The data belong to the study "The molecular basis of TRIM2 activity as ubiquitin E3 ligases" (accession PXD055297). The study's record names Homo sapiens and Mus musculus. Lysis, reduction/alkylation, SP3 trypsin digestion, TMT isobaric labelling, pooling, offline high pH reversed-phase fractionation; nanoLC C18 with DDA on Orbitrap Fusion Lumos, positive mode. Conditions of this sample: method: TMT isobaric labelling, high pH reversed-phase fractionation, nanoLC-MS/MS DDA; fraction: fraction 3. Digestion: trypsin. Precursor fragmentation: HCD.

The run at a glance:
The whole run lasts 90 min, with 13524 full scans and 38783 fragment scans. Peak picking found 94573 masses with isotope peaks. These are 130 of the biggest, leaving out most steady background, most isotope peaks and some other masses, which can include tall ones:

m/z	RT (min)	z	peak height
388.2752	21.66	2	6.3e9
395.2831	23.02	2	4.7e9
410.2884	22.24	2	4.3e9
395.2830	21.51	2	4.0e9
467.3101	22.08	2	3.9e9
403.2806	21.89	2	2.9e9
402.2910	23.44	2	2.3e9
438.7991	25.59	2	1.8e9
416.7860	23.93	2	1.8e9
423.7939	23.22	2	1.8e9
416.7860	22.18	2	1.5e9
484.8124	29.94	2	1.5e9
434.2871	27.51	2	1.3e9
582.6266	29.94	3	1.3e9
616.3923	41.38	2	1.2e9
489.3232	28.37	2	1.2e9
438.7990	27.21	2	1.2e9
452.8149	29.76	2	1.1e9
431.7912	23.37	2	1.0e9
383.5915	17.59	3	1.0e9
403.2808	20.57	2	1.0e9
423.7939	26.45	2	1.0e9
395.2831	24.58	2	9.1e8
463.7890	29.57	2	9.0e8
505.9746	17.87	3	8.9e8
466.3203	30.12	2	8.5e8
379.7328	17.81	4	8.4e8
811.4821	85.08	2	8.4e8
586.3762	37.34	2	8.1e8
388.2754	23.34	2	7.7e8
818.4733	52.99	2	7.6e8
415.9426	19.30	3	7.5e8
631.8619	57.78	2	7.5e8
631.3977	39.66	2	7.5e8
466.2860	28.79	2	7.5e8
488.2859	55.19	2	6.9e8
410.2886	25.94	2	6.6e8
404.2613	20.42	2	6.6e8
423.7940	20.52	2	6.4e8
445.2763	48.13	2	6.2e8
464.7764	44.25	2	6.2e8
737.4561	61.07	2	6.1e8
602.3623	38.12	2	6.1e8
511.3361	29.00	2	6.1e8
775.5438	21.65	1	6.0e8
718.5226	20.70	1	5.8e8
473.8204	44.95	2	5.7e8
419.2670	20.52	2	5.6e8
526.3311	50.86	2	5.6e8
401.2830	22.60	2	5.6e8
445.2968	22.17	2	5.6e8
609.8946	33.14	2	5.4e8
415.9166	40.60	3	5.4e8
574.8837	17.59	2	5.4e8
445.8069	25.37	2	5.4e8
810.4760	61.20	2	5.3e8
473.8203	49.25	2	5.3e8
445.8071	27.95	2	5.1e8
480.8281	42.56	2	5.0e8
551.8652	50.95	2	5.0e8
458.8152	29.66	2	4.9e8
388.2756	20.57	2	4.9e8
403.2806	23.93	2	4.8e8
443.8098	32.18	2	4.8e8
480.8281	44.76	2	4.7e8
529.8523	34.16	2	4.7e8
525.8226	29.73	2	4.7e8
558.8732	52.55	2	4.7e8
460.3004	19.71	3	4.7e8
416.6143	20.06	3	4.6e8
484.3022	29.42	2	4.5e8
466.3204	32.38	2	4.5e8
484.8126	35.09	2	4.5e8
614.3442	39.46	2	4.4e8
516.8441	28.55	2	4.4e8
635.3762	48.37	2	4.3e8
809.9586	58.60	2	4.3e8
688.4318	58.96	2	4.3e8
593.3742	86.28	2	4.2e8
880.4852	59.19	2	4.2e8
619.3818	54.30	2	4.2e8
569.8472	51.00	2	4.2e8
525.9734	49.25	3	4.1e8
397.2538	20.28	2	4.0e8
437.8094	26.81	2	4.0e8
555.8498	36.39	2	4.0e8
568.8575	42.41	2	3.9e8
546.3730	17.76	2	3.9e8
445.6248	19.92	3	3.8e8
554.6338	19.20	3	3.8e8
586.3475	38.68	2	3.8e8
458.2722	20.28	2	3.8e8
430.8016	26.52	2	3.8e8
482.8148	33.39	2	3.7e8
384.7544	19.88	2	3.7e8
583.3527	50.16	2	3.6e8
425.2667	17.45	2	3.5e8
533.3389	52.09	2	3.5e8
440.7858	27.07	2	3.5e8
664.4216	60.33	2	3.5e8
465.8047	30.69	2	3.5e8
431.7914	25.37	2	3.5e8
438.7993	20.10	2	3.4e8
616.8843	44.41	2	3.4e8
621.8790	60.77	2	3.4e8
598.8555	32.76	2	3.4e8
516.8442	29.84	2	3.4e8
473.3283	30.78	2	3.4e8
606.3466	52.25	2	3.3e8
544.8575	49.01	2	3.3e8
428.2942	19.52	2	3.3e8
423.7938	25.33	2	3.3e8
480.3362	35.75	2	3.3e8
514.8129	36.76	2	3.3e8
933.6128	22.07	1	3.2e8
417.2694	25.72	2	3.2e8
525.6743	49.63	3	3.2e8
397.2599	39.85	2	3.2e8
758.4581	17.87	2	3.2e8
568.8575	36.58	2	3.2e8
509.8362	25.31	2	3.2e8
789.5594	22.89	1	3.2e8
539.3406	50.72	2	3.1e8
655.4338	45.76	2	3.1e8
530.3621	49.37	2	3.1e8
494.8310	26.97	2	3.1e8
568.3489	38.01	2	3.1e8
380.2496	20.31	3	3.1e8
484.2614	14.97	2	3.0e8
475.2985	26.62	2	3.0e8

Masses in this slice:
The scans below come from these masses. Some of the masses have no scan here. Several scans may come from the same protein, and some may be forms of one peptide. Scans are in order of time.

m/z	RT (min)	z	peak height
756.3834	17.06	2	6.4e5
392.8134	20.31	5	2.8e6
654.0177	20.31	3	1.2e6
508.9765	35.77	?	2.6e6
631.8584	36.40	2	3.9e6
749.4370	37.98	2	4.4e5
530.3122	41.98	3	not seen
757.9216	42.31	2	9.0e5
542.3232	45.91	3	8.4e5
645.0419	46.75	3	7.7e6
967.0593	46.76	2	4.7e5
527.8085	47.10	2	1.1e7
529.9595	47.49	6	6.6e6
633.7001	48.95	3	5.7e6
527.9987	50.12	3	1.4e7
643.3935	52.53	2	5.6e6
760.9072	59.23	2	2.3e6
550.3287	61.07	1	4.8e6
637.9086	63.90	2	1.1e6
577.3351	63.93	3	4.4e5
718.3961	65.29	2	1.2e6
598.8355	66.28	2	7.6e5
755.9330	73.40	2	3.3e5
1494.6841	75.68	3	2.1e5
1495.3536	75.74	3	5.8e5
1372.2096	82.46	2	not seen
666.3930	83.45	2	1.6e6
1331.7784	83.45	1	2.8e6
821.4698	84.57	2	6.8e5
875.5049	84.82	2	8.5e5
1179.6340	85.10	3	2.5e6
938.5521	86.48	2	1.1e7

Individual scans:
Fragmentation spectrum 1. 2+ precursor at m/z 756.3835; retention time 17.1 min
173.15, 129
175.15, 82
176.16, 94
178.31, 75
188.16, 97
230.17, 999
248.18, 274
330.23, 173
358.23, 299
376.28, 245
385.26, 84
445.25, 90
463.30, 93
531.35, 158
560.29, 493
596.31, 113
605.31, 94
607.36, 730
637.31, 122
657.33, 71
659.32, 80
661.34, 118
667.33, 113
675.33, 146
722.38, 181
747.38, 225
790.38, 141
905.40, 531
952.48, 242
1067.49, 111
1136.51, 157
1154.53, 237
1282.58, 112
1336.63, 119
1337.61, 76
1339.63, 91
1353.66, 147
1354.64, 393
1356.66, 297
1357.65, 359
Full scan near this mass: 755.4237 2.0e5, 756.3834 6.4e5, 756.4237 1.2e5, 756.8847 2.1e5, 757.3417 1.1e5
Likeliest peptide: (+229.16)-QSDTEDGSSK(+229.16) - 99%
Fragment assignments: 376.28 [y(1) +K(+229.16)]; 463.30 [y(2) +S]; 607.36 [y(4) +GS]; 722.38 [y(5) +D]; 952.48 [y(7) +TE]; 1067.49 [y(8) +D]; 1154.53 [y(9) +S]; 358.23 [b(1) +(+229.16)-Q]; 445.25 [b(2) +S]; 560.29 [b(3) +D]; 661.34 [b(4) +T]; 790.38 [b(5) +E]; 905.40 [b(6) +D]; 1136.51 [b(9) +GSS]; 330.23 [a(1)]; 747.38 [precursor-H2O(2+)]; 230.17 [intact tag]

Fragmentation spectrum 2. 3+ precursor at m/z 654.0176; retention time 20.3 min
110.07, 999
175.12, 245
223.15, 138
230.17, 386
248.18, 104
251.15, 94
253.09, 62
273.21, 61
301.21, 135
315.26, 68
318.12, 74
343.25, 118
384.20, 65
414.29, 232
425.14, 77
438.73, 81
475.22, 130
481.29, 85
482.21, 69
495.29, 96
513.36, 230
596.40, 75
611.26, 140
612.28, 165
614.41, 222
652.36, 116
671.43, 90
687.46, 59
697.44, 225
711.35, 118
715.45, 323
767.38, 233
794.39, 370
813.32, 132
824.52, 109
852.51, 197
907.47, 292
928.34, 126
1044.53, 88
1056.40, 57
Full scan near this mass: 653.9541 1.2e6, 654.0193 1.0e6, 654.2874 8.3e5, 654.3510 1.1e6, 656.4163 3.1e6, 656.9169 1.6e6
Likeliest peptide: (+229.16)-ALVTTHHLM(+15.99)VHGNER - 99%
Fragment assignments: 175.12 [y(1) +R]; 475.22 [y(4) +GNE]; 612.28 [y(5) +H]; 711.35 [y(6) +V]; 301.21 [b(1) +(+229.16)-A]; 414.29 [b(2) +L]; 513.36 [b(3) +V]; 614.41 [b(4) +T]; 715.45 [b(5) +T]; 852.51 [b(6) +H]; 495.29 [b(7)(2+) +H]; 794.39 [y(7)-CH4SO]; 907.47 [y(8)-CH4SO]; 1044.53 [y(9)-CH4SO]; 596.40 [b(4)-H2O]; 697.44 [b(5)-H2O]; 273.21 [a(1)]; 687.46 [a(5)]; 824.52 [a(6)]; 223.15 [int. HL-CO]; 251.15 [int. HL]; 110.07 [immonium H]; 230.17 [intact tag]

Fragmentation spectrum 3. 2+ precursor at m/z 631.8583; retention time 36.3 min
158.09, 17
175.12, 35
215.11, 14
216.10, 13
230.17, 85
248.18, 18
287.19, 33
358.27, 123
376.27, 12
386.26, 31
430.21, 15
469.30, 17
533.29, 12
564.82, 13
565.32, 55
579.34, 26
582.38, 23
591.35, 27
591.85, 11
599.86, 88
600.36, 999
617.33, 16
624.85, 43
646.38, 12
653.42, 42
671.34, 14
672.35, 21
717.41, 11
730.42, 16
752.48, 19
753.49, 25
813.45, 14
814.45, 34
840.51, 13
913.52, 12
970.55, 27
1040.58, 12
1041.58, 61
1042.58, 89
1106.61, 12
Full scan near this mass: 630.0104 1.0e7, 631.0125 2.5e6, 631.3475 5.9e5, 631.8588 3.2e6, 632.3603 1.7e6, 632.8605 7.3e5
Likeliest peptide: (+229.16)-GVM(+15.99)LAVSQGR - 99%
Fragment assignments: 175.12 [y(1) +R]; 617.33 [y(6)]; 730.42 [y(7) +L]; 287.19 [b(1) +(+229.16)-G]; 386.26 [b(2) +V]; 533.29 [b(3) +M(+15.99)]; 646.38 [b(4) +L]; 717.41 [b(5) +A]; 158.09 [y(1)-NH3]; 215.11 [y(2)-NH3]; 430.21 [y(4)-NH3]; 813.45 [y(8)-CH4SO]; 469.30 [b(3)-CH4SO]; 582.38 [b(4)-CH4SO]; 653.42 [b(5)-CH4SO]; 752.48 [b(6)-CH4SO]; 358.27 [a(2)]; 599.86 [precursor-CH4SO(2+)]; 230.17 [intact tag]

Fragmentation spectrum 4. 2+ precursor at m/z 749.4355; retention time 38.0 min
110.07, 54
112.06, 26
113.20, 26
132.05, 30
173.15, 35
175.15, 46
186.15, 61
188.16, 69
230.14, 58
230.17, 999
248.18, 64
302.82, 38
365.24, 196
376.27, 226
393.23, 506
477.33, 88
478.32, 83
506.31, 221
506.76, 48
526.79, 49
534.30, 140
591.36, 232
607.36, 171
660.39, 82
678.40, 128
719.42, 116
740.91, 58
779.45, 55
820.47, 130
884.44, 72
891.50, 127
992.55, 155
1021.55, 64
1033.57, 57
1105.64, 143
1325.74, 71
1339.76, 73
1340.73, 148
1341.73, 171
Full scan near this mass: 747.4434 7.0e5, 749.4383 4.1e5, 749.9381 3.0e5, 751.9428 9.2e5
Likeliest peptide: (+229.16)-YLTATQNTK(+229.16) - 99%
Fragment assignments: 376.27 [y(1) +K(+229.16)]; 477.33 [y(2) +T]; 591.36 [y(3) +N]; 719.42 [y(4) +Q]; 820.47 [y(5) +T]; 891.50 [y(6) +A]; 992.55 [y(7) +T]; 1105.64 [y(8) +L]; 393.23 [b(1) +(+229.16)-Y]; 506.31 [b(2) +L]; 607.36 [b(3) +T]; 678.40 [b(4) +A]; 779.45 [b(5) +T]; 1021.55 [b(7) +QN]; 660.39 [b(4)-H2O]; 365.24 [a(1)]; 478.32 [a(2)]; 740.91 [precursor-NH3(2+)]; 230.17 [intact tag]

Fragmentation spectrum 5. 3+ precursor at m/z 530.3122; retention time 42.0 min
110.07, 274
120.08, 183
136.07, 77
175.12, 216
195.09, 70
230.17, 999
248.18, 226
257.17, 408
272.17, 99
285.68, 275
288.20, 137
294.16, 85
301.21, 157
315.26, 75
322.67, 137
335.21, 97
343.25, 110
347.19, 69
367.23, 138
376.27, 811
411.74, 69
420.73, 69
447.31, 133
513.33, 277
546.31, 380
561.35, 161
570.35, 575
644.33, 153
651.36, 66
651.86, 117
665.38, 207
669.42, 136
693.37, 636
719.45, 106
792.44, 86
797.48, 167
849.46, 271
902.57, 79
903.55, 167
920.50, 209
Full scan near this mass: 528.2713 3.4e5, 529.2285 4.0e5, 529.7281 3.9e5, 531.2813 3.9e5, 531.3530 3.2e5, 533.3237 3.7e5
Likeliest peptide: (+229.16)-ATSGFVGAVGHK(+229.16) - 99%
Fragment assignments: 376.27 [y(1) +K(+229.16)]; 513.33 [y(2) +H]; 257.17 [y(2)(2+)]; 570.35 [y(3) +G]; 285.68 [y(3)(2+)]; 669.42 [y(4) +V]; 335.21 [y(4)(2+)]; 797.48 [y(6) +GA]; 301.21 [b(1) +(+229.16)-A]; 546.31 [b(4) +TSG]; 693.37 [b(5) +F]; 792.44 [b(6) +V]; 849.46 [b(7) +G]; 920.50 [b(8) +A]; 665.38 [a(5)]; 195.09 [int. GH]; 110.07 [immonium H]; 120.08 [immonium F]; 230.17 [intact tag]

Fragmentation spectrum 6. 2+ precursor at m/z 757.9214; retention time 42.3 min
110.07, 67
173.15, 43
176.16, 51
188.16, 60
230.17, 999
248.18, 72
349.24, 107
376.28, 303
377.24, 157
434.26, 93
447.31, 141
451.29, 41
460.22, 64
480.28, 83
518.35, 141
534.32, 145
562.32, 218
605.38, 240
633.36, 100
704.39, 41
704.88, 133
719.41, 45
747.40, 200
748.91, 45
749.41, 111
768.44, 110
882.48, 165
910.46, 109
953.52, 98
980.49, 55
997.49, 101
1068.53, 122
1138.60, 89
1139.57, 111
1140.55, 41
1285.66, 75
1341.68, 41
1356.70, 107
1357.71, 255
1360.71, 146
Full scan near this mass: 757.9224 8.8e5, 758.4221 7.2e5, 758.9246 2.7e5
Likeliest peptide: (+229.16)-FGQANYSAAK(+229.16) - 99%
Fragment assignments: 376.28 [y(1) +K(+229.16)]; 447.31 [y(2) +A]; 518.35 [y(3) +A]; 605.38 [y(4) +S]; 768.44 [y(5) +Y]; 882.48 [y(6) +N]; 953.52 [y(7) +A]; 1138.60 [y(9) +GQ]; 377.24 [b(1) +(+229.16)-F]; 434.26 [b(2) +G]; 562.32 [b(3) +Q]; 633.36 [b(4) +A]; 747.40 [b(5) +N]; 910.46 [b(6) +Y]; 997.49 [b(7) +S]; 1068.53 [b(8) +A]; 1139.57 [b(9) +A]; 349.24 [a(1)]; 534.32 [a(3)]; 719.41 [a(5)]; 748.91 [precursor-H2O(2+)]; 749.41 [precursor-NH3(2+)]; 230.17 [intact tag]

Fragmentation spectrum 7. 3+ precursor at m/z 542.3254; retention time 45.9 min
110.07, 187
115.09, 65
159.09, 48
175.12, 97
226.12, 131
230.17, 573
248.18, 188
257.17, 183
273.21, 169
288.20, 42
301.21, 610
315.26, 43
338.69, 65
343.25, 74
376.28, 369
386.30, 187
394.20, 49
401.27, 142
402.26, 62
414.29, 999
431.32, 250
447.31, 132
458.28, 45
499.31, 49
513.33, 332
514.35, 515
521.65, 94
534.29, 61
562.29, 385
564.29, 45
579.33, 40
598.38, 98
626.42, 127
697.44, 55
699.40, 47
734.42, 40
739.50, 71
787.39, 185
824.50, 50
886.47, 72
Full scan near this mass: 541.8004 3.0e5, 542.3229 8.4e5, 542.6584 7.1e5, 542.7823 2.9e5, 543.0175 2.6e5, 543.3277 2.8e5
Likeliest peptide: (+229.16)-ATC(+57.02)PQVLIHK(+229.16) - 99%
Fragment assignments: 376.28 [y(1) +K(+229.16)]; 513.33 [y(2) +H]; 257.17 [y(2)(2+)]; 626.42 [y(3) +I]; 739.50 [y(4) +L]; 301.21 [b(1) +(+229.16)-A]; 402.26 [b(2) +T]; 562.29 [b(3) +C(+57.02)]; 787.39 [b(5) +PQ]; 886.47 [b(6) +V]; 273.21 [a(1)]; 534.29 [a(3)]; 226.12 [int. PQ]; 110.07 [immonium H]; 230.17 [intact tag]

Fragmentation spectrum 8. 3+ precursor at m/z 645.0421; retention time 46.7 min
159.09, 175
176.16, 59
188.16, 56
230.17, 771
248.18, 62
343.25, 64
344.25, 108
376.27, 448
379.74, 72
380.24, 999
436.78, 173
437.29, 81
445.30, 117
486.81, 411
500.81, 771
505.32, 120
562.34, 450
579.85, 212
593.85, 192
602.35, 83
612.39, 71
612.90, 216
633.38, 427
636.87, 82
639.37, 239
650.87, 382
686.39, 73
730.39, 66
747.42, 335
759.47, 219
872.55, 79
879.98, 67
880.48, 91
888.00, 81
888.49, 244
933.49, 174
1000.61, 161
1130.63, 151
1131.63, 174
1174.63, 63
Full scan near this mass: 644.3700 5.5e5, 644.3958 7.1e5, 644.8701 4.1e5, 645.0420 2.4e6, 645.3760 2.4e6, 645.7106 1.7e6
Likeliest peptide: (+229.16)-K(+229.16)GDLQWNAGEK(+229.16) - 99%
Fragment assignments: 376.27 [y(1) +K(+229.16)]; 505.32 [y(2) +E]; 562.34 [y(3) +G]; 633.38 [y(4) +A]; 747.42 [y(5) +N]; 933.49 [y(6) +W]; 1174.63 [y(8) +LQ]; 759.47 [b(3) +(+229.16)-K(+229.16)GD]; 380.24 [b(3)(2+)]; 872.55 [b(4) +L]; 436.78 [b(4)(2+)]; 1000.61 [b(5) +Q]; 500.81 [b(5)(2+)]; 593.85 [b(6)(2+) +W]; 650.87 [b(7)(2+) +N]; 686.39 [b(8)(2+) +A]; 730.39 [y(5)-NH3]; 639.37 [precursor-NH3(3+)]; 159.09 [immonium W]; 230.17 [intact tag]

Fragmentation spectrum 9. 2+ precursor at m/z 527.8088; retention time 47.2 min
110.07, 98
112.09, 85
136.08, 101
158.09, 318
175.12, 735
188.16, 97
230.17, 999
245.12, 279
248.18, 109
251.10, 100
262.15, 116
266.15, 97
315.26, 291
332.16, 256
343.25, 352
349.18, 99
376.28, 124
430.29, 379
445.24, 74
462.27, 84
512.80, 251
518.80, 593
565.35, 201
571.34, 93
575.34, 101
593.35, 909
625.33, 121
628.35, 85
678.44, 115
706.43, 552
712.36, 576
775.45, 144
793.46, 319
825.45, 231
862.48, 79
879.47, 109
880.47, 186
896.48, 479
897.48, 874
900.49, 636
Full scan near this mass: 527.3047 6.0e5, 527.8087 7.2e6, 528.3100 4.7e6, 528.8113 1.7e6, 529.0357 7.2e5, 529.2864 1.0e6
Likeliest peptide: (+229.16)-LSYLSSR - 99%
Fragment assignments: 175.12 [y(1) +R]; 262.15 [y(2) +S]; 349.18 [y(3) +S]; 462.27 [y(4) +L]; 625.33 [y(5) +Y]; 712.36 [y(6) +S]; 343.25 [b(1) +(+229.16)-L]; 430.29 [b(2) +S]; 593.35 [b(3) +Y]; 706.43 [b(4) +L]; 793.46 [b(5) +S]; 158.09 [y(1)-NH3]; 245.12 [y(2)-NH3]; 332.16 [y(3)-NH3]; 445.24 [y(4)-NH3]; 575.34 [b(3)-H2O]; 775.45 [b(5)-H2O]; 862.48 [b(6)-H2O]; 315.26 [a(1)]; 565.35 [a(3)]; 678.44 [a(4)]; 518.80 [precursor-H2O(2+)]; 251.10 [int. SY]; 112.09 [immonium R-NH3]; 136.08 [immonium Y]; 230.17 [intact tag]

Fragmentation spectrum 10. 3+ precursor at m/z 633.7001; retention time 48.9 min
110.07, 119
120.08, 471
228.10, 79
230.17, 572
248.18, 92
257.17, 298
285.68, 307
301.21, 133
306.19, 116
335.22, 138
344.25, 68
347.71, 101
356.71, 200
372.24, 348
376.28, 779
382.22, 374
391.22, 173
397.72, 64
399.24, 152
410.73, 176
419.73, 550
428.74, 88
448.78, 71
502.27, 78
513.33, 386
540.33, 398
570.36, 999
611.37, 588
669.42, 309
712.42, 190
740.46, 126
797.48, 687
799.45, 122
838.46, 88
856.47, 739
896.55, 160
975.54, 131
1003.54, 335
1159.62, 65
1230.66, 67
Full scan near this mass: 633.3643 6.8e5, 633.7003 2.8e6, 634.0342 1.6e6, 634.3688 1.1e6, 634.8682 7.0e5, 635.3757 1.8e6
Compared with scan 5, this peptide measures about 310.16 Da heavier. Recurring here: scan 5's y(1), y(2), y(2)(2+), y(3), y(3)(2+), y(4), y(4)(2+) and y(6). Shifted by that mass: scan 5's b(4) to 856.47 (b(8) here), b(5) to 1003.54 (b(9) here), b(7) to 1159.62 (b(11) here), b(8) to 1230.66 (b(12) here).
Likeliest peptide: (+229.16)-AAPAATSGFVGAVGHK(+229.16) - 99%
Fragment assignments: 376.28 [y(1) +K(+229.16)]; 513.33 [y(2) +H]; 257.17 [y(2)(2+)]; 570.36 [y(3) +G]; 285.68 [y(3)(2+)]; 669.42 [y(4) +V]; 335.22 [y(4)(2+)]; 740.46 [y(5) +A]; 797.48 [y(6) +G]; 399.24 [y(6)(2+)]; 896.55 [y(7) +V]; 448.78 [y(7)(2+)]; 301.21 [b(1) +(+229.16)-A]; 372.24 [b(2) +A]; 540.33 [b(4) +PA]; 611.37 [b(5) +A]; 712.42 [b(6) +T]; 799.45 [b(7) +S]; 856.47 [b(8) +G]; 1003.54 [b(9) +F]; 1159.62 [b(11) +VG]; 1230.66 [b(12) +A]; 838.46 [b(8)-H2O]; 344.25 [a(2)]; 975.54 [a(9)]; 110.07 [immonium H]; 120.08 [immonium F]; 230.17 [intact tag]

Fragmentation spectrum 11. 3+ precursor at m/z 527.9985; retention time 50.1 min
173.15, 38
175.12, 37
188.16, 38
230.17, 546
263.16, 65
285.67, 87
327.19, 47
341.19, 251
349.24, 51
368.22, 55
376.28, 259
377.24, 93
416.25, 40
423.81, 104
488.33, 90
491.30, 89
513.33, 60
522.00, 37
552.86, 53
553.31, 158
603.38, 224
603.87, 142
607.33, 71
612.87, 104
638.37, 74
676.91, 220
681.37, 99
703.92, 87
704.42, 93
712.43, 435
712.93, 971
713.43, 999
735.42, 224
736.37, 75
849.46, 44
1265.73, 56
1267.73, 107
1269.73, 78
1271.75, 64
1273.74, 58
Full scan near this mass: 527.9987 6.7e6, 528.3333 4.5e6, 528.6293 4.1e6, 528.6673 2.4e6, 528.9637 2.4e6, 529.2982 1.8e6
Likeliest peptide: (+229.16)-FTEELK(+229.16)K(+229.16) - 98%
Fragment assignments: 376.28 [y(1) +K(+229.16)]; 423.81 [y(3)(2+) +LK(+229.16)]; 488.33 [y(4)(2+) +E]; 552.86 [y(5)(2+) +E]; 603.38 [y(6)(2+) +T]; 377.24 [b(1) +(+229.16)-F]; 607.33 [b(3) +TE]; 736.37 [b(4) +E]; 849.46 [b(5) +L]; 349.24 [a(1)]; 522.00 [precursor-H2O(3+)]; 230.17 [intact tag]

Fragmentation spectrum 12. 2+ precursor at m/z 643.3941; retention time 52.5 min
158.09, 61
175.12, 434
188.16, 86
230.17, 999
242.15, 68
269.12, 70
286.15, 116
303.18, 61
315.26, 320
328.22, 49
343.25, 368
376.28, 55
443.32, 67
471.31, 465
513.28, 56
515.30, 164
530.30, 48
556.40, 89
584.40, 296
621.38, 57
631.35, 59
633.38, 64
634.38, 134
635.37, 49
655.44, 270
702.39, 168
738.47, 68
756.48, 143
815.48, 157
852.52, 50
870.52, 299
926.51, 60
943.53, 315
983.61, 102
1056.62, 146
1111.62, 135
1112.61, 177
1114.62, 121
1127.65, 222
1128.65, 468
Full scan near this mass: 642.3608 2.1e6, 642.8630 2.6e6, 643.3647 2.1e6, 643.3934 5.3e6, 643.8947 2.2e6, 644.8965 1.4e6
Likeliest peptide: (+229.16)-LQIATNLQR - 99%
Fragment assignments: 175.12 [y(1) +R]; 303.18 [y(2) +Q]; 530.30 [y(4) +NL]; 631.35 [y(5) +T]; 702.39 [y(6) +A]; 815.48 [y(7) +I]; 943.53 [y(8) +Q]; 343.25 [b(1) +(+229.16)-L]; 471.31 [b(2) +Q]; 584.40 [b(3) +I]; 655.44 [b(4) +A]; 756.48 [b(5) +T]; 870.52 [b(6) +N]; 983.61 [b(7) +L]; 158.09 [y(1)-NH3]; 286.15 [y(2)-NH3]; 513.28 [y(4)-NH3]; 926.51 [y(8)-NH3]; 738.47 [b(5)-H2O]; 852.52 [b(6)-H2O]; 315.26 [a(1)]; 443.32 [a(2)]; 556.40 [a(3)]; 242.15 [int. QI]; 230.17 [intact tag]

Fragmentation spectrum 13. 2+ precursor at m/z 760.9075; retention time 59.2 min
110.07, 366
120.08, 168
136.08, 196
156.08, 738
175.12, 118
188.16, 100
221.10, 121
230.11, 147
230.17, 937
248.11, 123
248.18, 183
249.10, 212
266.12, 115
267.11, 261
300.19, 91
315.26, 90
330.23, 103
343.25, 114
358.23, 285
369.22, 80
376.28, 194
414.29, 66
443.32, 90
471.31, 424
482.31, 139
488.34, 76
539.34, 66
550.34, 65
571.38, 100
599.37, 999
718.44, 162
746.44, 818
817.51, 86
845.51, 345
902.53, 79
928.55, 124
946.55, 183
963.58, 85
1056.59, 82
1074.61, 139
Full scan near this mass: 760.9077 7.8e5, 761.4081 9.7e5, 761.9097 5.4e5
Likeliest peptide: (+229.16)-GAIQFVTQYQH - 99%
Fragment assignments: 156.08 [y(1) +H]; 358.23 [b(2) +(+229.16)-GA]; 471.31 [b(3) +I]; 599.37 [b(4) +Q]; 746.44 [b(5) +F]; 845.51 [b(6) +V]; 946.55 [b(7) +T]; 1074.61 [b(8) +Q]; 266.12 [y(2)-H2O]; 267.11 [y(2)-NH3]; 928.55 [b(7)-H2O]; 1056.59 [b(8)-H2O]; 330.23 [a(2)]; 443.32 [a(3)]; 571.38 [a(4)]; 718.44 [a(5)]; 817.51 [a(6)]; 230.11 [int. TQ]; 110.07 [immonium H]; 120.08 [immonium F]; 136.08 [immonium Y]; 230.17 [intact tag]

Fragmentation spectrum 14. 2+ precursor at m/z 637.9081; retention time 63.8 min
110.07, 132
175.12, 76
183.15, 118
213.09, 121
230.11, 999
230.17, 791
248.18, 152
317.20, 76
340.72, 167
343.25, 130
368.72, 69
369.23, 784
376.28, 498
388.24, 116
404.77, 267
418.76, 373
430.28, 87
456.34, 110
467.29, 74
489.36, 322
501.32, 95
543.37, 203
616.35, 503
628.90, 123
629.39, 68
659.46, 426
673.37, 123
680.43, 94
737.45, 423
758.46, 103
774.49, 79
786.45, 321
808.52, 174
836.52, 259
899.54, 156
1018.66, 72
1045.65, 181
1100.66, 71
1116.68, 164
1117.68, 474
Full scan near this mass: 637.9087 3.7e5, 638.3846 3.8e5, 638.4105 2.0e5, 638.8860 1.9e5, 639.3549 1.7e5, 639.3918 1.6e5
Likeliest peptide: (+229.16)-GTLDGILK(+229.16) - 99%
Fragment assignments: 376.28 [y(1) +K(+229.16)]; 489.36 [y(2) +L]; 659.46 [y(4) +GI]; 774.49 [y(5) +D]; 388.24 [b(2) +(+229.16)-GT]; 501.32 [b(3) +L]; 616.35 [b(4) +D]; 673.37 [b(5) +G]; 786.45 [b(6) +I]; 899.54 [b(7) +L]; 758.46 [a(6)]; 628.90 [precursor-H2O(2+)]; 629.39 [precursor-NH3(2+)]; 230.17 [intact tag]

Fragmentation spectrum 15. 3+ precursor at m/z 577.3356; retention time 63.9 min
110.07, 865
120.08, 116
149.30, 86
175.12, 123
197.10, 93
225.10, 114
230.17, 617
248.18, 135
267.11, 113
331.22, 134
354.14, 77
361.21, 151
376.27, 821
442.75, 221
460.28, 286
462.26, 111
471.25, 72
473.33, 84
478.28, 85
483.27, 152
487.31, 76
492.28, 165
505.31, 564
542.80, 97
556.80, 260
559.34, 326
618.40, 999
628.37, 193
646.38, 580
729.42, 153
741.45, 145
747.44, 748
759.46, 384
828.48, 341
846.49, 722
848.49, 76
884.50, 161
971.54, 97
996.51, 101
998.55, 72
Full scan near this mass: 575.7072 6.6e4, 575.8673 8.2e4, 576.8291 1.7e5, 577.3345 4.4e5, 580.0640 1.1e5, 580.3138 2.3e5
Likeliest peptide: (+229.16)-MVVSLSHELEK(+229.16) - 99%
Fragment assignments: 376.27 [y(1) +K(+229.16)]; 505.31 [y(2) +E]; 618.40 [y(3) +L]; 747.44 [y(4) +E]; 884.50 [y(5) +H]; 442.75 [y(5)(2+)]; 971.54 [y(6) +S]; 361.21 [b(1) +(+229.16)-M]; 460.28 [b(2) +V]; 559.34 [b(3) +V]; 646.38 [b(4) +S]; 759.46 [b(5) +L]; 846.49 [b(6) +S]; 492.28 [b(7)(2+) +H]; 556.80 [b(8)(2+) +E]; 487.31 [y(2)-H2O]; 729.42 [y(4)-H2O]; 628.37 [b(4)-H2O]; 741.45 [b(5)-H2O]; 828.48 [b(6)-H2O]; 483.27 [b(7)-H2O(2+)]; 197.10 [int. SH-CO]; 225.10 [int. SH]; 267.11 [int. HE]; 354.14 [int. SHE]; 110.07 [immonium H]; 230.17 [intact tag]

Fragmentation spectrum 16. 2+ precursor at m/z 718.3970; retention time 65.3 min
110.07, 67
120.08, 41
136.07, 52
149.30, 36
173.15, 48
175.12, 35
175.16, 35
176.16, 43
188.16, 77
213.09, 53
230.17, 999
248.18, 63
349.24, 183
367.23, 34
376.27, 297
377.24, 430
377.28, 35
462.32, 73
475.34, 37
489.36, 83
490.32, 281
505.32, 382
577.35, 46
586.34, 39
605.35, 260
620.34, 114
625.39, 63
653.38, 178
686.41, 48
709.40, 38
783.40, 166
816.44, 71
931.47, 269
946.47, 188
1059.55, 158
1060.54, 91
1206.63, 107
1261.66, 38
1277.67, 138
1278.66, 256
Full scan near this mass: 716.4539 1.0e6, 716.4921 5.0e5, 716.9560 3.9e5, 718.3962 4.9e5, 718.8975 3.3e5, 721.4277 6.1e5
Likeliest peptide: (+229.16)-FLYYDEK(+229.16) - 99%
Fragment assignments: 376.27 [y(1) +K(+229.16)]; 505.32 [y(2) +E]; 620.34 [y(3) +D]; 783.40 [y(4) +Y]; 946.47 [y(5) +Y]; 1059.55 [y(6) +L]; 377.24 [b(1) +(+229.16)-F]; 490.32 [b(2) +L]; 653.38 [b(3) +Y]; 816.44 [b(4) +Y]; 931.47 [b(5) +D]; 349.24 [a(1)]; 462.32 [a(2)]; 625.39 [a(3)]; 120.08 [immonium F]; 136.07 [immonium Y]; 230.17 [intact tag]

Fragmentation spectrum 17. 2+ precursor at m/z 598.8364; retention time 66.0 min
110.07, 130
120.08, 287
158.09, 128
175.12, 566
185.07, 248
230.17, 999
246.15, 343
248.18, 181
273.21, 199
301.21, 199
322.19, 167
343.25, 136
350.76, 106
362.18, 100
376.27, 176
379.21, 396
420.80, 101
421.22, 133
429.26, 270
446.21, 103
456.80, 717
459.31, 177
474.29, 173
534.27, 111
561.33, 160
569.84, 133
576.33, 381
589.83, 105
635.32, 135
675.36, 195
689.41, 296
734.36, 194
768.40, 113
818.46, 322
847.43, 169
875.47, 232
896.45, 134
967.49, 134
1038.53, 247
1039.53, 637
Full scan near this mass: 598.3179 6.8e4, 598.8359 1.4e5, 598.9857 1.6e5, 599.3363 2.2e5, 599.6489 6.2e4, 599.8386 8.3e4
Likeliest peptide: (+229.16)-AQFLEGFR - 99%
Fragment assignments: 175.12 [y(1) +R]; 322.19 [y(2) +F]; 379.21 [y(3) +G]; 768.40 [y(6) +FLE]; 896.45 [y(7) +Q]; 301.21 [b(1) +(+229.16)-A]; 429.26 [b(2) +Q]; 576.33 [b(3) +F]; 689.41 [b(4) +L]; 818.46 [b(5) +E]; 875.47 [b(6) +G]; 158.09 [y(1)-NH3]; 362.18 [y(3)-NH3]; 273.21 [a(1)]; 589.83 [precursor-H2O(2+)]; 120.08 [immonium F]; 230.17 [intact tag]

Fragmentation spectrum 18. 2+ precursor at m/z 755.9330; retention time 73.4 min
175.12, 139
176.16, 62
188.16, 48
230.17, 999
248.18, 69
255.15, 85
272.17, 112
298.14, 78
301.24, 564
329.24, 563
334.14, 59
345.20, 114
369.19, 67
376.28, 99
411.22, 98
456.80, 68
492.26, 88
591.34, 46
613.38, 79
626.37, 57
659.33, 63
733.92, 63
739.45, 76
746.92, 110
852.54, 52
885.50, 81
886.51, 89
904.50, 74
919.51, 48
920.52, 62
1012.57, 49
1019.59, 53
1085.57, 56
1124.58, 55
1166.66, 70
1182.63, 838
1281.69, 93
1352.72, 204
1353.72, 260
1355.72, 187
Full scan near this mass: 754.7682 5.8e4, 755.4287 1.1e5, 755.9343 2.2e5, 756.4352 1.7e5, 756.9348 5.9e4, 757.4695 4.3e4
Likeliest peptide: (+229.16)-VPAELIC(+57.02)LNPR - 99%
Fragment assignments: 175.12 [y(1) +R]; 272.17 [y(2) +P]; 659.33 [y(5) +C(+57.02)LN]; 885.50 [y(7) +LI]; 1085.57 [y(9) +AE]; 1182.63 [y(10) +P]; 329.24 [b(1) +(+229.16)-V]; 626.37 [b(4) +PAE]; 739.45 [b(5) +L]; 852.54 [b(6) +I]; 1012.57 [b(7) +C(+57.02)]; 255.15 [y(2)-NH3]; 369.19 [y(3)-NH3]; 301.24 [a(1)]; 746.92 [precursor-H2O(2+)]; 298.14 [int. PAE]; 411.22 [int. PAEL]; 230.17 [intact tag]

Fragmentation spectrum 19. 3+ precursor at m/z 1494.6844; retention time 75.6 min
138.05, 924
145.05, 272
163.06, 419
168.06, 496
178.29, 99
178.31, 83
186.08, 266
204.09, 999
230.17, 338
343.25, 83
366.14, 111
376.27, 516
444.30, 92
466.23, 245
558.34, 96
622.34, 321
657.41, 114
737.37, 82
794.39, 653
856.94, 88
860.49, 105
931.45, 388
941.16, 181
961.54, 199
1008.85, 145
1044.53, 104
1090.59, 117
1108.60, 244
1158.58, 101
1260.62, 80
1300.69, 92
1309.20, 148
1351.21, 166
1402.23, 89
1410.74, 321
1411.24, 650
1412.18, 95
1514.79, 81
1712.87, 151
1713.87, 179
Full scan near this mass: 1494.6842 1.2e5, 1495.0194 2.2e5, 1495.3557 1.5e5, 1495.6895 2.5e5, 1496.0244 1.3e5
Likeliest peptide: (+229.16)-LTN(+1864.63)VTFPTGVVTNLHGDMDK(+229.16) - 90%
Fragment assignments: 376.27 [y(1) +K(+229.16)]; 622.34 [y(3) +MD]; 737.37 [y(4) +D]; 794.39 [y(5) +G]; 931.45 [y(6) +H]; 466.23 [y(6)(2+)]; 1044.53 [y(7) +L]; 1158.58 [y(8) +N]; 1514.79 [y(12)]; 1712.87 [y(14) +PT]; 856.94 [y(14)(2+)]; 343.25 [b(1) +(+229.16)-L]; 444.30 [b(2) +T]; 558.34 [b(3) +N]; 657.41 [b(4) +V]; 138.05 [oxonium HexNAc fragment]; 168.06 [oxonium HexNAc-2H2O]; 186.08 [oxonium HexNAc-H2O]; 204.09 [oxonium HexNAc]; 366.14 [oxonium HexHexNAc]; 1309.20 [Y0(2+)]; 1410.74 [Y1(2+)]; 230.17 [intact tag]; 1411.24 [Y1(2+)+i]; 1713.87 [y(14)+i]

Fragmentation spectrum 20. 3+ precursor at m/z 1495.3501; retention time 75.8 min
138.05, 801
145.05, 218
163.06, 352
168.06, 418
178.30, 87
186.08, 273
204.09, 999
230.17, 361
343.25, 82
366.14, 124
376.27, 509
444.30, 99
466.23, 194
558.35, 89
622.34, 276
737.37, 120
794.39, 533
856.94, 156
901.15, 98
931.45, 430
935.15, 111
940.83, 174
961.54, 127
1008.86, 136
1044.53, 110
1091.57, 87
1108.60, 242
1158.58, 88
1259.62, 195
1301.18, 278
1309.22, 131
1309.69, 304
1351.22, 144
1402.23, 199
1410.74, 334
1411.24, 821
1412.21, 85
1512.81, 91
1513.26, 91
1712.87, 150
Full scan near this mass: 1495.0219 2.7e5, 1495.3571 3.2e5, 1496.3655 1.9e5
Likeliest peptide: (+229.16)-LTN(+1864.63)VTFPTGVVTNLHGDMDK(+229.16) picked at isotope +2 - 90%
Fragment assignments: 376.27 [y(1) +K(+229.16)]; 622.34 [y(3) +MD]; 737.37 [y(4) +D]; 794.39 [y(5) +G]; 931.45 [y(6) +H]; 466.23 [y(6)(2+)]; 1044.53 [y(7) +L]; 1158.58 [y(8) +N]; 1259.62 [y(9) +T]; 1712.87 [y(14)]; 856.94 [y(14)(2+)]; 343.25 [b(1) +(+229.16)-L]; 444.30 [b(2) +T]; 558.35 [b(3) +N]; 138.05 [oxonium HexNAc fragment]; 168.06 [oxonium HexNAc-2H2O]; 186.08 [oxonium HexNAc-H2O]; 204.09 [oxonium HexNAc]; 366.14 [oxonium HexHexNAc]; 940.83 [Y1(3+)]; 1309.22 [Y0(2+)]; 1410.74 [Y1(2+)]; 230.17 [intact tag]; 1411.24 [Y1(2+)+i]

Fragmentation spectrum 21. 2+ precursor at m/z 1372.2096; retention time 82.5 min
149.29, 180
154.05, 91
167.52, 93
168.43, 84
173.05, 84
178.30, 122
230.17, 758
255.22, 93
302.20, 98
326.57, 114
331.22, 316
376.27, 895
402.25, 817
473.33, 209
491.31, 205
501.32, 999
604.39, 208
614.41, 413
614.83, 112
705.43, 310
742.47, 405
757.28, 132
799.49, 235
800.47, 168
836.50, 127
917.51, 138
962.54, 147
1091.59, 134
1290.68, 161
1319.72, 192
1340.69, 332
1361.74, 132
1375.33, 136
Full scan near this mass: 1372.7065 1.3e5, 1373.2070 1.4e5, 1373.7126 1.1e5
Likeliest peptide: (+229.16)-TAVLQGYELDASNM(+15.99)GGWTLDK(+229.16) - 99%
Fragment assignments: 376.27 [y(1) +K(+229.16)]; 491.31 [y(2) +D]; 604.39 [y(3) +L]; 705.43 [y(4) +T]; 331.22 [b(1) +(+229.16)-T]; 402.25 [b(2) +A]; 501.32 [b(3) +V]; 614.41 [b(4) +L]; 742.47 [b(5) +Q]; 799.49 [b(6) +G]; 962.54 [b(7) +Y]; 1091.59 [b(8) +E]; 1319.72 [b(10) +LD]; 473.33 [a(3)]; 230.17 [intact tag]

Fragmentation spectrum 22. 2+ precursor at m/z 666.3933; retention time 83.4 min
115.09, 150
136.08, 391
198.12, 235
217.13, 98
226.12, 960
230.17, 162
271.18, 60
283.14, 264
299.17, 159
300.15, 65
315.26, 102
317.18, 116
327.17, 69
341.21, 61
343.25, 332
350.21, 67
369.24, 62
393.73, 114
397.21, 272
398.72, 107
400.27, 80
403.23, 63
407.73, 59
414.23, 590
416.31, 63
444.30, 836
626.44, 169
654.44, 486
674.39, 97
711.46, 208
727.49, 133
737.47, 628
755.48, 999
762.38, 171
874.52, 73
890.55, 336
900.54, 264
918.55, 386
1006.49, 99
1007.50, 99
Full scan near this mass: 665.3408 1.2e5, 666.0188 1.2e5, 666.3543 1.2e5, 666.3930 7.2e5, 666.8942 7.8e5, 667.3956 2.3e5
Likeliest peptide: (+229.16)-LTPITYPQGL - 99%
Fragment assignments: 317.18 [y(3) +QGL]; 414.23 [y(4) +P]; 343.25 [b(1) +(+229.16)-L]; 444.30 [b(2) +T]; 654.44 [b(4) +PI]; 755.48 [b(5) +T]; 918.55 [b(6) +Y]; 299.17 [y(3)-H2O]; 300.15 [y(3)-NH3]; 397.21 [y(4)-NH3]; 737.47 [b(5)-H2O]; 900.54 [b(6)-H2O]; 315.26 [a(1)]; 416.31 [a(2)]; 626.44 [a(4)]; 727.49 [a(5)]; 890.55 [a(6)]; 198.12 [int. PQ-CO]; 226.12 [int. PQ]; 283.14 [int. PQG]; 136.08 [immonium Y]; 230.17 [intact tag]

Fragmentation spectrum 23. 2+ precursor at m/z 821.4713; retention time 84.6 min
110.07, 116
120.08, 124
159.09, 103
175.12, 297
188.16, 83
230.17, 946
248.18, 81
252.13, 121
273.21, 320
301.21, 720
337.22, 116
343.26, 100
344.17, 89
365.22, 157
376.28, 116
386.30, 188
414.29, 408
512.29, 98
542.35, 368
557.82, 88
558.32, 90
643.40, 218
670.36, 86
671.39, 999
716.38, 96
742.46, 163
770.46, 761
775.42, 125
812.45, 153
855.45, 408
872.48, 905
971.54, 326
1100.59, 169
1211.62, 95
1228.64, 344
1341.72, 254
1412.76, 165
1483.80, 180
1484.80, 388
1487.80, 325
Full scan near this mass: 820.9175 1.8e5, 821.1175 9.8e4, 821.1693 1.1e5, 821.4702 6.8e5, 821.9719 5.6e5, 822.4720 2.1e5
Likeliest peptide: (+229.16)-AIQEVPPGIFWR - 99%
Fragment assignments: 175.12 [y(1) +R]; 775.42 [y(6)]; 872.48 [y(7) +P]; 971.54 [y(8) +V]; 1100.59 [y(9) +E]; 1228.64 [y(10) +Q]; 1341.72 [y(11) +I]; 301.21 [b(1) +(+229.16)-A]; 414.29 [b(2) +I]; 542.35 [b(3) +Q]; 671.39 [b(4) +E]; 770.46 [b(5) +V]; 344.17 [y(2)-NH3]; 855.45 [y(7)-NH3]; 1211.62 [y(10)-NH3]; 273.21 [a(1)]; 386.30 [a(2)]; 643.40 [a(4)]; 742.46 [a(5)]; 252.13 [int. PPG]; 365.22 [int. PPGI]; 512.29 [int. PPGIF]; 120.08 [immonium F]; 159.09 [immonium W]; 230.17 [intact tag]

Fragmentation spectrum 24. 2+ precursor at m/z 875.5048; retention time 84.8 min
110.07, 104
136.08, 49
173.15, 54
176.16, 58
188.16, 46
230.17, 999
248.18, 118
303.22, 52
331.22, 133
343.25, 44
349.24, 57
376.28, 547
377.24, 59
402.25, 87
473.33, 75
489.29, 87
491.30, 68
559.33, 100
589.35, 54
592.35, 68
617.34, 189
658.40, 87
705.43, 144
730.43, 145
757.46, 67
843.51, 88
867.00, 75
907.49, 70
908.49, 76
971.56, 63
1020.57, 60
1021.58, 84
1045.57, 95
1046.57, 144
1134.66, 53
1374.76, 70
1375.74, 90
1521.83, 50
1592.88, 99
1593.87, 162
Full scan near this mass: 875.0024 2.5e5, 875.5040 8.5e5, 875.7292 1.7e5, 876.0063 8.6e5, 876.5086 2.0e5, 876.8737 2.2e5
Likeliest peptide: (+229.16)-TASQLLSDLTDK(+229.16) - 99%
Fragment assignments: 376.28 [y(1) +K(+229.16)]; 491.30 [y(2) +D]; 592.35 [y(3) +T]; 705.43 [y(4) +L]; 907.49 [y(6) +SD]; 1020.57 [y(7) +L]; 331.22 [b(1) +(+229.16)-T]; 402.25 [b(2) +A]; 489.29 [b(3) +S]; 617.34 [b(4) +Q]; 730.43 [b(5) +L]; 843.51 [b(6) +L]; 1045.57 [b(8) +SD]; 303.22 [a(1)]; 589.35 [a(4)]; 867.00 [precursor-NH3(2+)]; 230.17 [intact tag]; 908.49 [y(6)+i]

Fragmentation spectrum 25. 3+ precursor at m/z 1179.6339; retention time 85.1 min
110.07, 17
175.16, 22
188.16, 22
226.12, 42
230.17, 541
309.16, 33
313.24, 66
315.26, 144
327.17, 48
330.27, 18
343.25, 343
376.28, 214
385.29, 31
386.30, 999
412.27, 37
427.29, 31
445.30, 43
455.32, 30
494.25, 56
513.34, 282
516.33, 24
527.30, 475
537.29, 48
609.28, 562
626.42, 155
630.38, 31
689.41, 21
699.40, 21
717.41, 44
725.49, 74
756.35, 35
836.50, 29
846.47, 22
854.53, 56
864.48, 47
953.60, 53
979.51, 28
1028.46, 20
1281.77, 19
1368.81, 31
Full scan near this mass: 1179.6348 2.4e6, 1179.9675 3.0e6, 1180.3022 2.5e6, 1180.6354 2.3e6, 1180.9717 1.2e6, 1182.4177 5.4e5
Likeliest peptide: (+229.16)-IC(+47.98)DFSNASK(+229.16)PQTIQESTGGIVEVLHK(+229.16) - 90%
Fragment assignments: 376.28 [y(1) +K(+229.16)]; 513.34 [y(2) +H]; 626.42 [y(3) +L]; 725.49 [y(4) +V]; 854.53 [y(5) +E]; 953.60 [y(6) +V]; 1281.77 [y(10)]; 1368.81 [y(11) +S]; 343.25 [b(1) +(+229.16)-I]; 494.25 [b(2) +C(+47.98)]; 609.28 [b(3) +D]; 756.35 [b(4) +F]; 1028.46 [b(7) +SNA]; 315.26 [a(1)]; 226.12 [int. PQ]; 309.16 [int. PQT-H2O]; 327.17 [int. PQT]; 427.29 [int. SK(+229.16)-H2O]; 445.30 [int. SK(+229.16)]; 455.32 [int. K(+229.16)P]; 516.33 [int. ASK(+229.16)]; 630.38 [int. NASK(+229.16)]; 110.07 [immonium H]; 230.17 [intact tag]

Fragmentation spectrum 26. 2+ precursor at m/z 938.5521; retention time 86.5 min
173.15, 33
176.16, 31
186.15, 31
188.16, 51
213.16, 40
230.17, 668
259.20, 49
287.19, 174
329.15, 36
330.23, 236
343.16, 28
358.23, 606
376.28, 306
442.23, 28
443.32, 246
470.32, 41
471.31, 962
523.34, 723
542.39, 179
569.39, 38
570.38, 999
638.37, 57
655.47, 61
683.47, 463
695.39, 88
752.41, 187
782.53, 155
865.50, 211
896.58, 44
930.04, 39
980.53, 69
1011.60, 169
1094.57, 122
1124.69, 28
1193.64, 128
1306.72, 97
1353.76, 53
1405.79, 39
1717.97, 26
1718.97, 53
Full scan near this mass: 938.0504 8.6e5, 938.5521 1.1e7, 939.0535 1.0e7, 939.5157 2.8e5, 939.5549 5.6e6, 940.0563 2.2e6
Likeliest peptide: (+229.16)-GALVIVNDLGGDFK(+229.16) - 99%
Fragment assignments: 376.28 [y(1) +K(+229.16)]; 523.34 [y(2) +F]; 638.37 [y(3) +D]; 695.39 [y(4) +G]; 752.41 [y(5) +G]; 865.50 [y(6) +L]; 980.53 [y(7) +D]; 1094.57 [y(8) +N]; 1193.64 [y(9) +V]; 1306.72 [y(10) +I]; 1405.79 [y(11) +V]; 287.19 [b(1) +(+229.16)-G]; 358.23 [b(2) +A]; 471.31 [b(3) +L]; 570.38 [b(4) +V]; 683.47 [b(5) +I]; 782.53 [b(6) +V]; 896.58 [b(7) +N]; 1011.60 [b(8) +D]; 1124.69 [b(9) +L]; 1353.76 [b(12) +GGD]; 259.20 [a(1)]; 330.23 [a(2)]; 443.32 [a(3)]; 542.39 [a(4)]; 655.47 [a(5)]; 930.04 [precursor-NH3(2+)]; 213.16 [int. LV]; 329.15 [int. VND]; 343.16 [int. NDL]; 442.23 [int. IVND]; 230.17 [intact tag]

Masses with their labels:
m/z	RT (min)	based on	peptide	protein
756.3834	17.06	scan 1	(+229.16)-QSDTEDGSSK(+229.16)	Ppp1r12a
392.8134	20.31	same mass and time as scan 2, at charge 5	(+229.16)-ALVTTHHLM(+15.99)VHGNER	Snap91
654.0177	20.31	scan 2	(+229.16)-ALVTTHHLM(+15.99)VHGNER	Snap91
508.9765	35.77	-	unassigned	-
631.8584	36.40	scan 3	(+229.16)-GVM(+15.99)LAVSQGR	Tenm3
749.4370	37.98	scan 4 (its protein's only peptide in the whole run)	(+229.16)-YLTATQNTK(+229.16)	Ralgapa2 (rests on one peptide)
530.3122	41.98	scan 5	(+229.16)-ATSGFVGAVGHK(+229.16)	Hsd17b4
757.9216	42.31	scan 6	(+229.16)-FGQANYSAAK(+229.16)	Hsd17b4
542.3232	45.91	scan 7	(+229.16)-ATC(+57.02)PQVLIHK(+229.16)	a variant or close relative of Ubr1
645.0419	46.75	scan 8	(+229.16)-K(+229.16)GDLQWNAGEK(+229.16)	Snap91
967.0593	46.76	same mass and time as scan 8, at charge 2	(+229.16)-K(+229.16)GDLQWNAGEK(+229.16)	Snap91
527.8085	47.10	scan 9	(+229.16)-LSYLSSR	Tenm3 (or a close relative)
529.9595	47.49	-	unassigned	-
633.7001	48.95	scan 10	(+229.16)-AAPAATSGFVGAVGHK(+229.16)	Hsd17b4
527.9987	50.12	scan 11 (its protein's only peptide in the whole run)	(+229.16)-FTEELK(+229.16)K(+229.16)	Ptp4a2 (rests on one peptide)
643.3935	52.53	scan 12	(+229.16)-LQIATNLQR	Rad50
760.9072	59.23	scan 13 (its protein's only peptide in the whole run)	(+229.16)-GAIQFVTQYQH	Sec23b (or a close relative) (rests on one peptide)
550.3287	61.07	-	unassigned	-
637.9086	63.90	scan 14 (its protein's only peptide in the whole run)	(+229.16)-GTLDGILK(+229.16)	Slc25a14 (rests on one peptide)
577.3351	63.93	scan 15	(+229.16)-MVVSLSHELEK(+229.16)	Tfip11
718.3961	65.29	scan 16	(+229.16)-FLYYDEK(+229.16)	Hif1an
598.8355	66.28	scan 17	(+229.16)-AQFLEGFR	Ubr1
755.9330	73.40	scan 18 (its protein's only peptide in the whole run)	(+229.16)-VPAELIC(+57.02)LNPR	Wdr46 (rests on one peptide)
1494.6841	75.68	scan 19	(+229.16)-LTN(+1864.63)VTFPTGVVTNLHGDMDK(+229.16)	Tenm3
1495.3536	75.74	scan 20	(+229.16)-LTN(+1864.63)VTFPTGVVTNLHGDMDK(+229.16) picked at isotope +2	Tenm3
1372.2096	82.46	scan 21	(+229.16)-TAVLQGYELDASNM(+15.99)GGWTLDK(+229.16)	Tenm3
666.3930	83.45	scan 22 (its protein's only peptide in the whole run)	(+229.16)-LTPITYPQGL	Rac1 (rests on one peptide)
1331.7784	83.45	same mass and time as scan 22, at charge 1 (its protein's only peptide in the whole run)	(+229.16)-LTPITYPQGL	Rac1 (rests on one peptide)
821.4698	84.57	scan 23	(+229.16)-AIQEVPPGIFWR	Tenm3
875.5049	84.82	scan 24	(+229.16)-TASQLLSDLTDK(+229.16)	Rad50
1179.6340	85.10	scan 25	(+229.16)-IC(+47.98)DFSNASK(+229.16)PQTIQESTGGIVEVLHK(+229.16)	Hsd17b4
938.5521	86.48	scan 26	(+229.16)-GALVIVNDLGGDFK(+229.16)	Hsd17b4

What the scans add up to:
- Scans 2 and 8: 2 peptides of Clathrin coat assembly protein AP180 (Snap91, Q61548). These scans cover residues 78-92 and 775-785 of its 901 residues.
- Scans 3, 9, 19, 20, 21 and 23: 5 peptides of Teneurin-3 (Tenm3, Q9WTS6). These scans cover residues 394-405, 1013-1019, 1107-1127, 1654-1673 and 2515-2524 of its 2715 residues. 1 of the peptides could also come from a close relative.
- Scans 5, 6, 10, 25 and 26: 5 peptides of Peroxisomal multifunctional enzyme type 2 (Hsd17b4, P51660). These scans cover residues 33-46, 159-168, 276-301 and 315-330 of its 735 residues.
- Scans 7 and 17: 2 peptides of E3 ubiquitin-protein ligase UBR1 (Ubr1, O70481) or of its close relatives.
- Scans 12 and 24: 2 peptides of DNA repair protein RAD50 (Rad50, P70388). These scans cover residues 410-421 and 875-883 of its 1312 residues.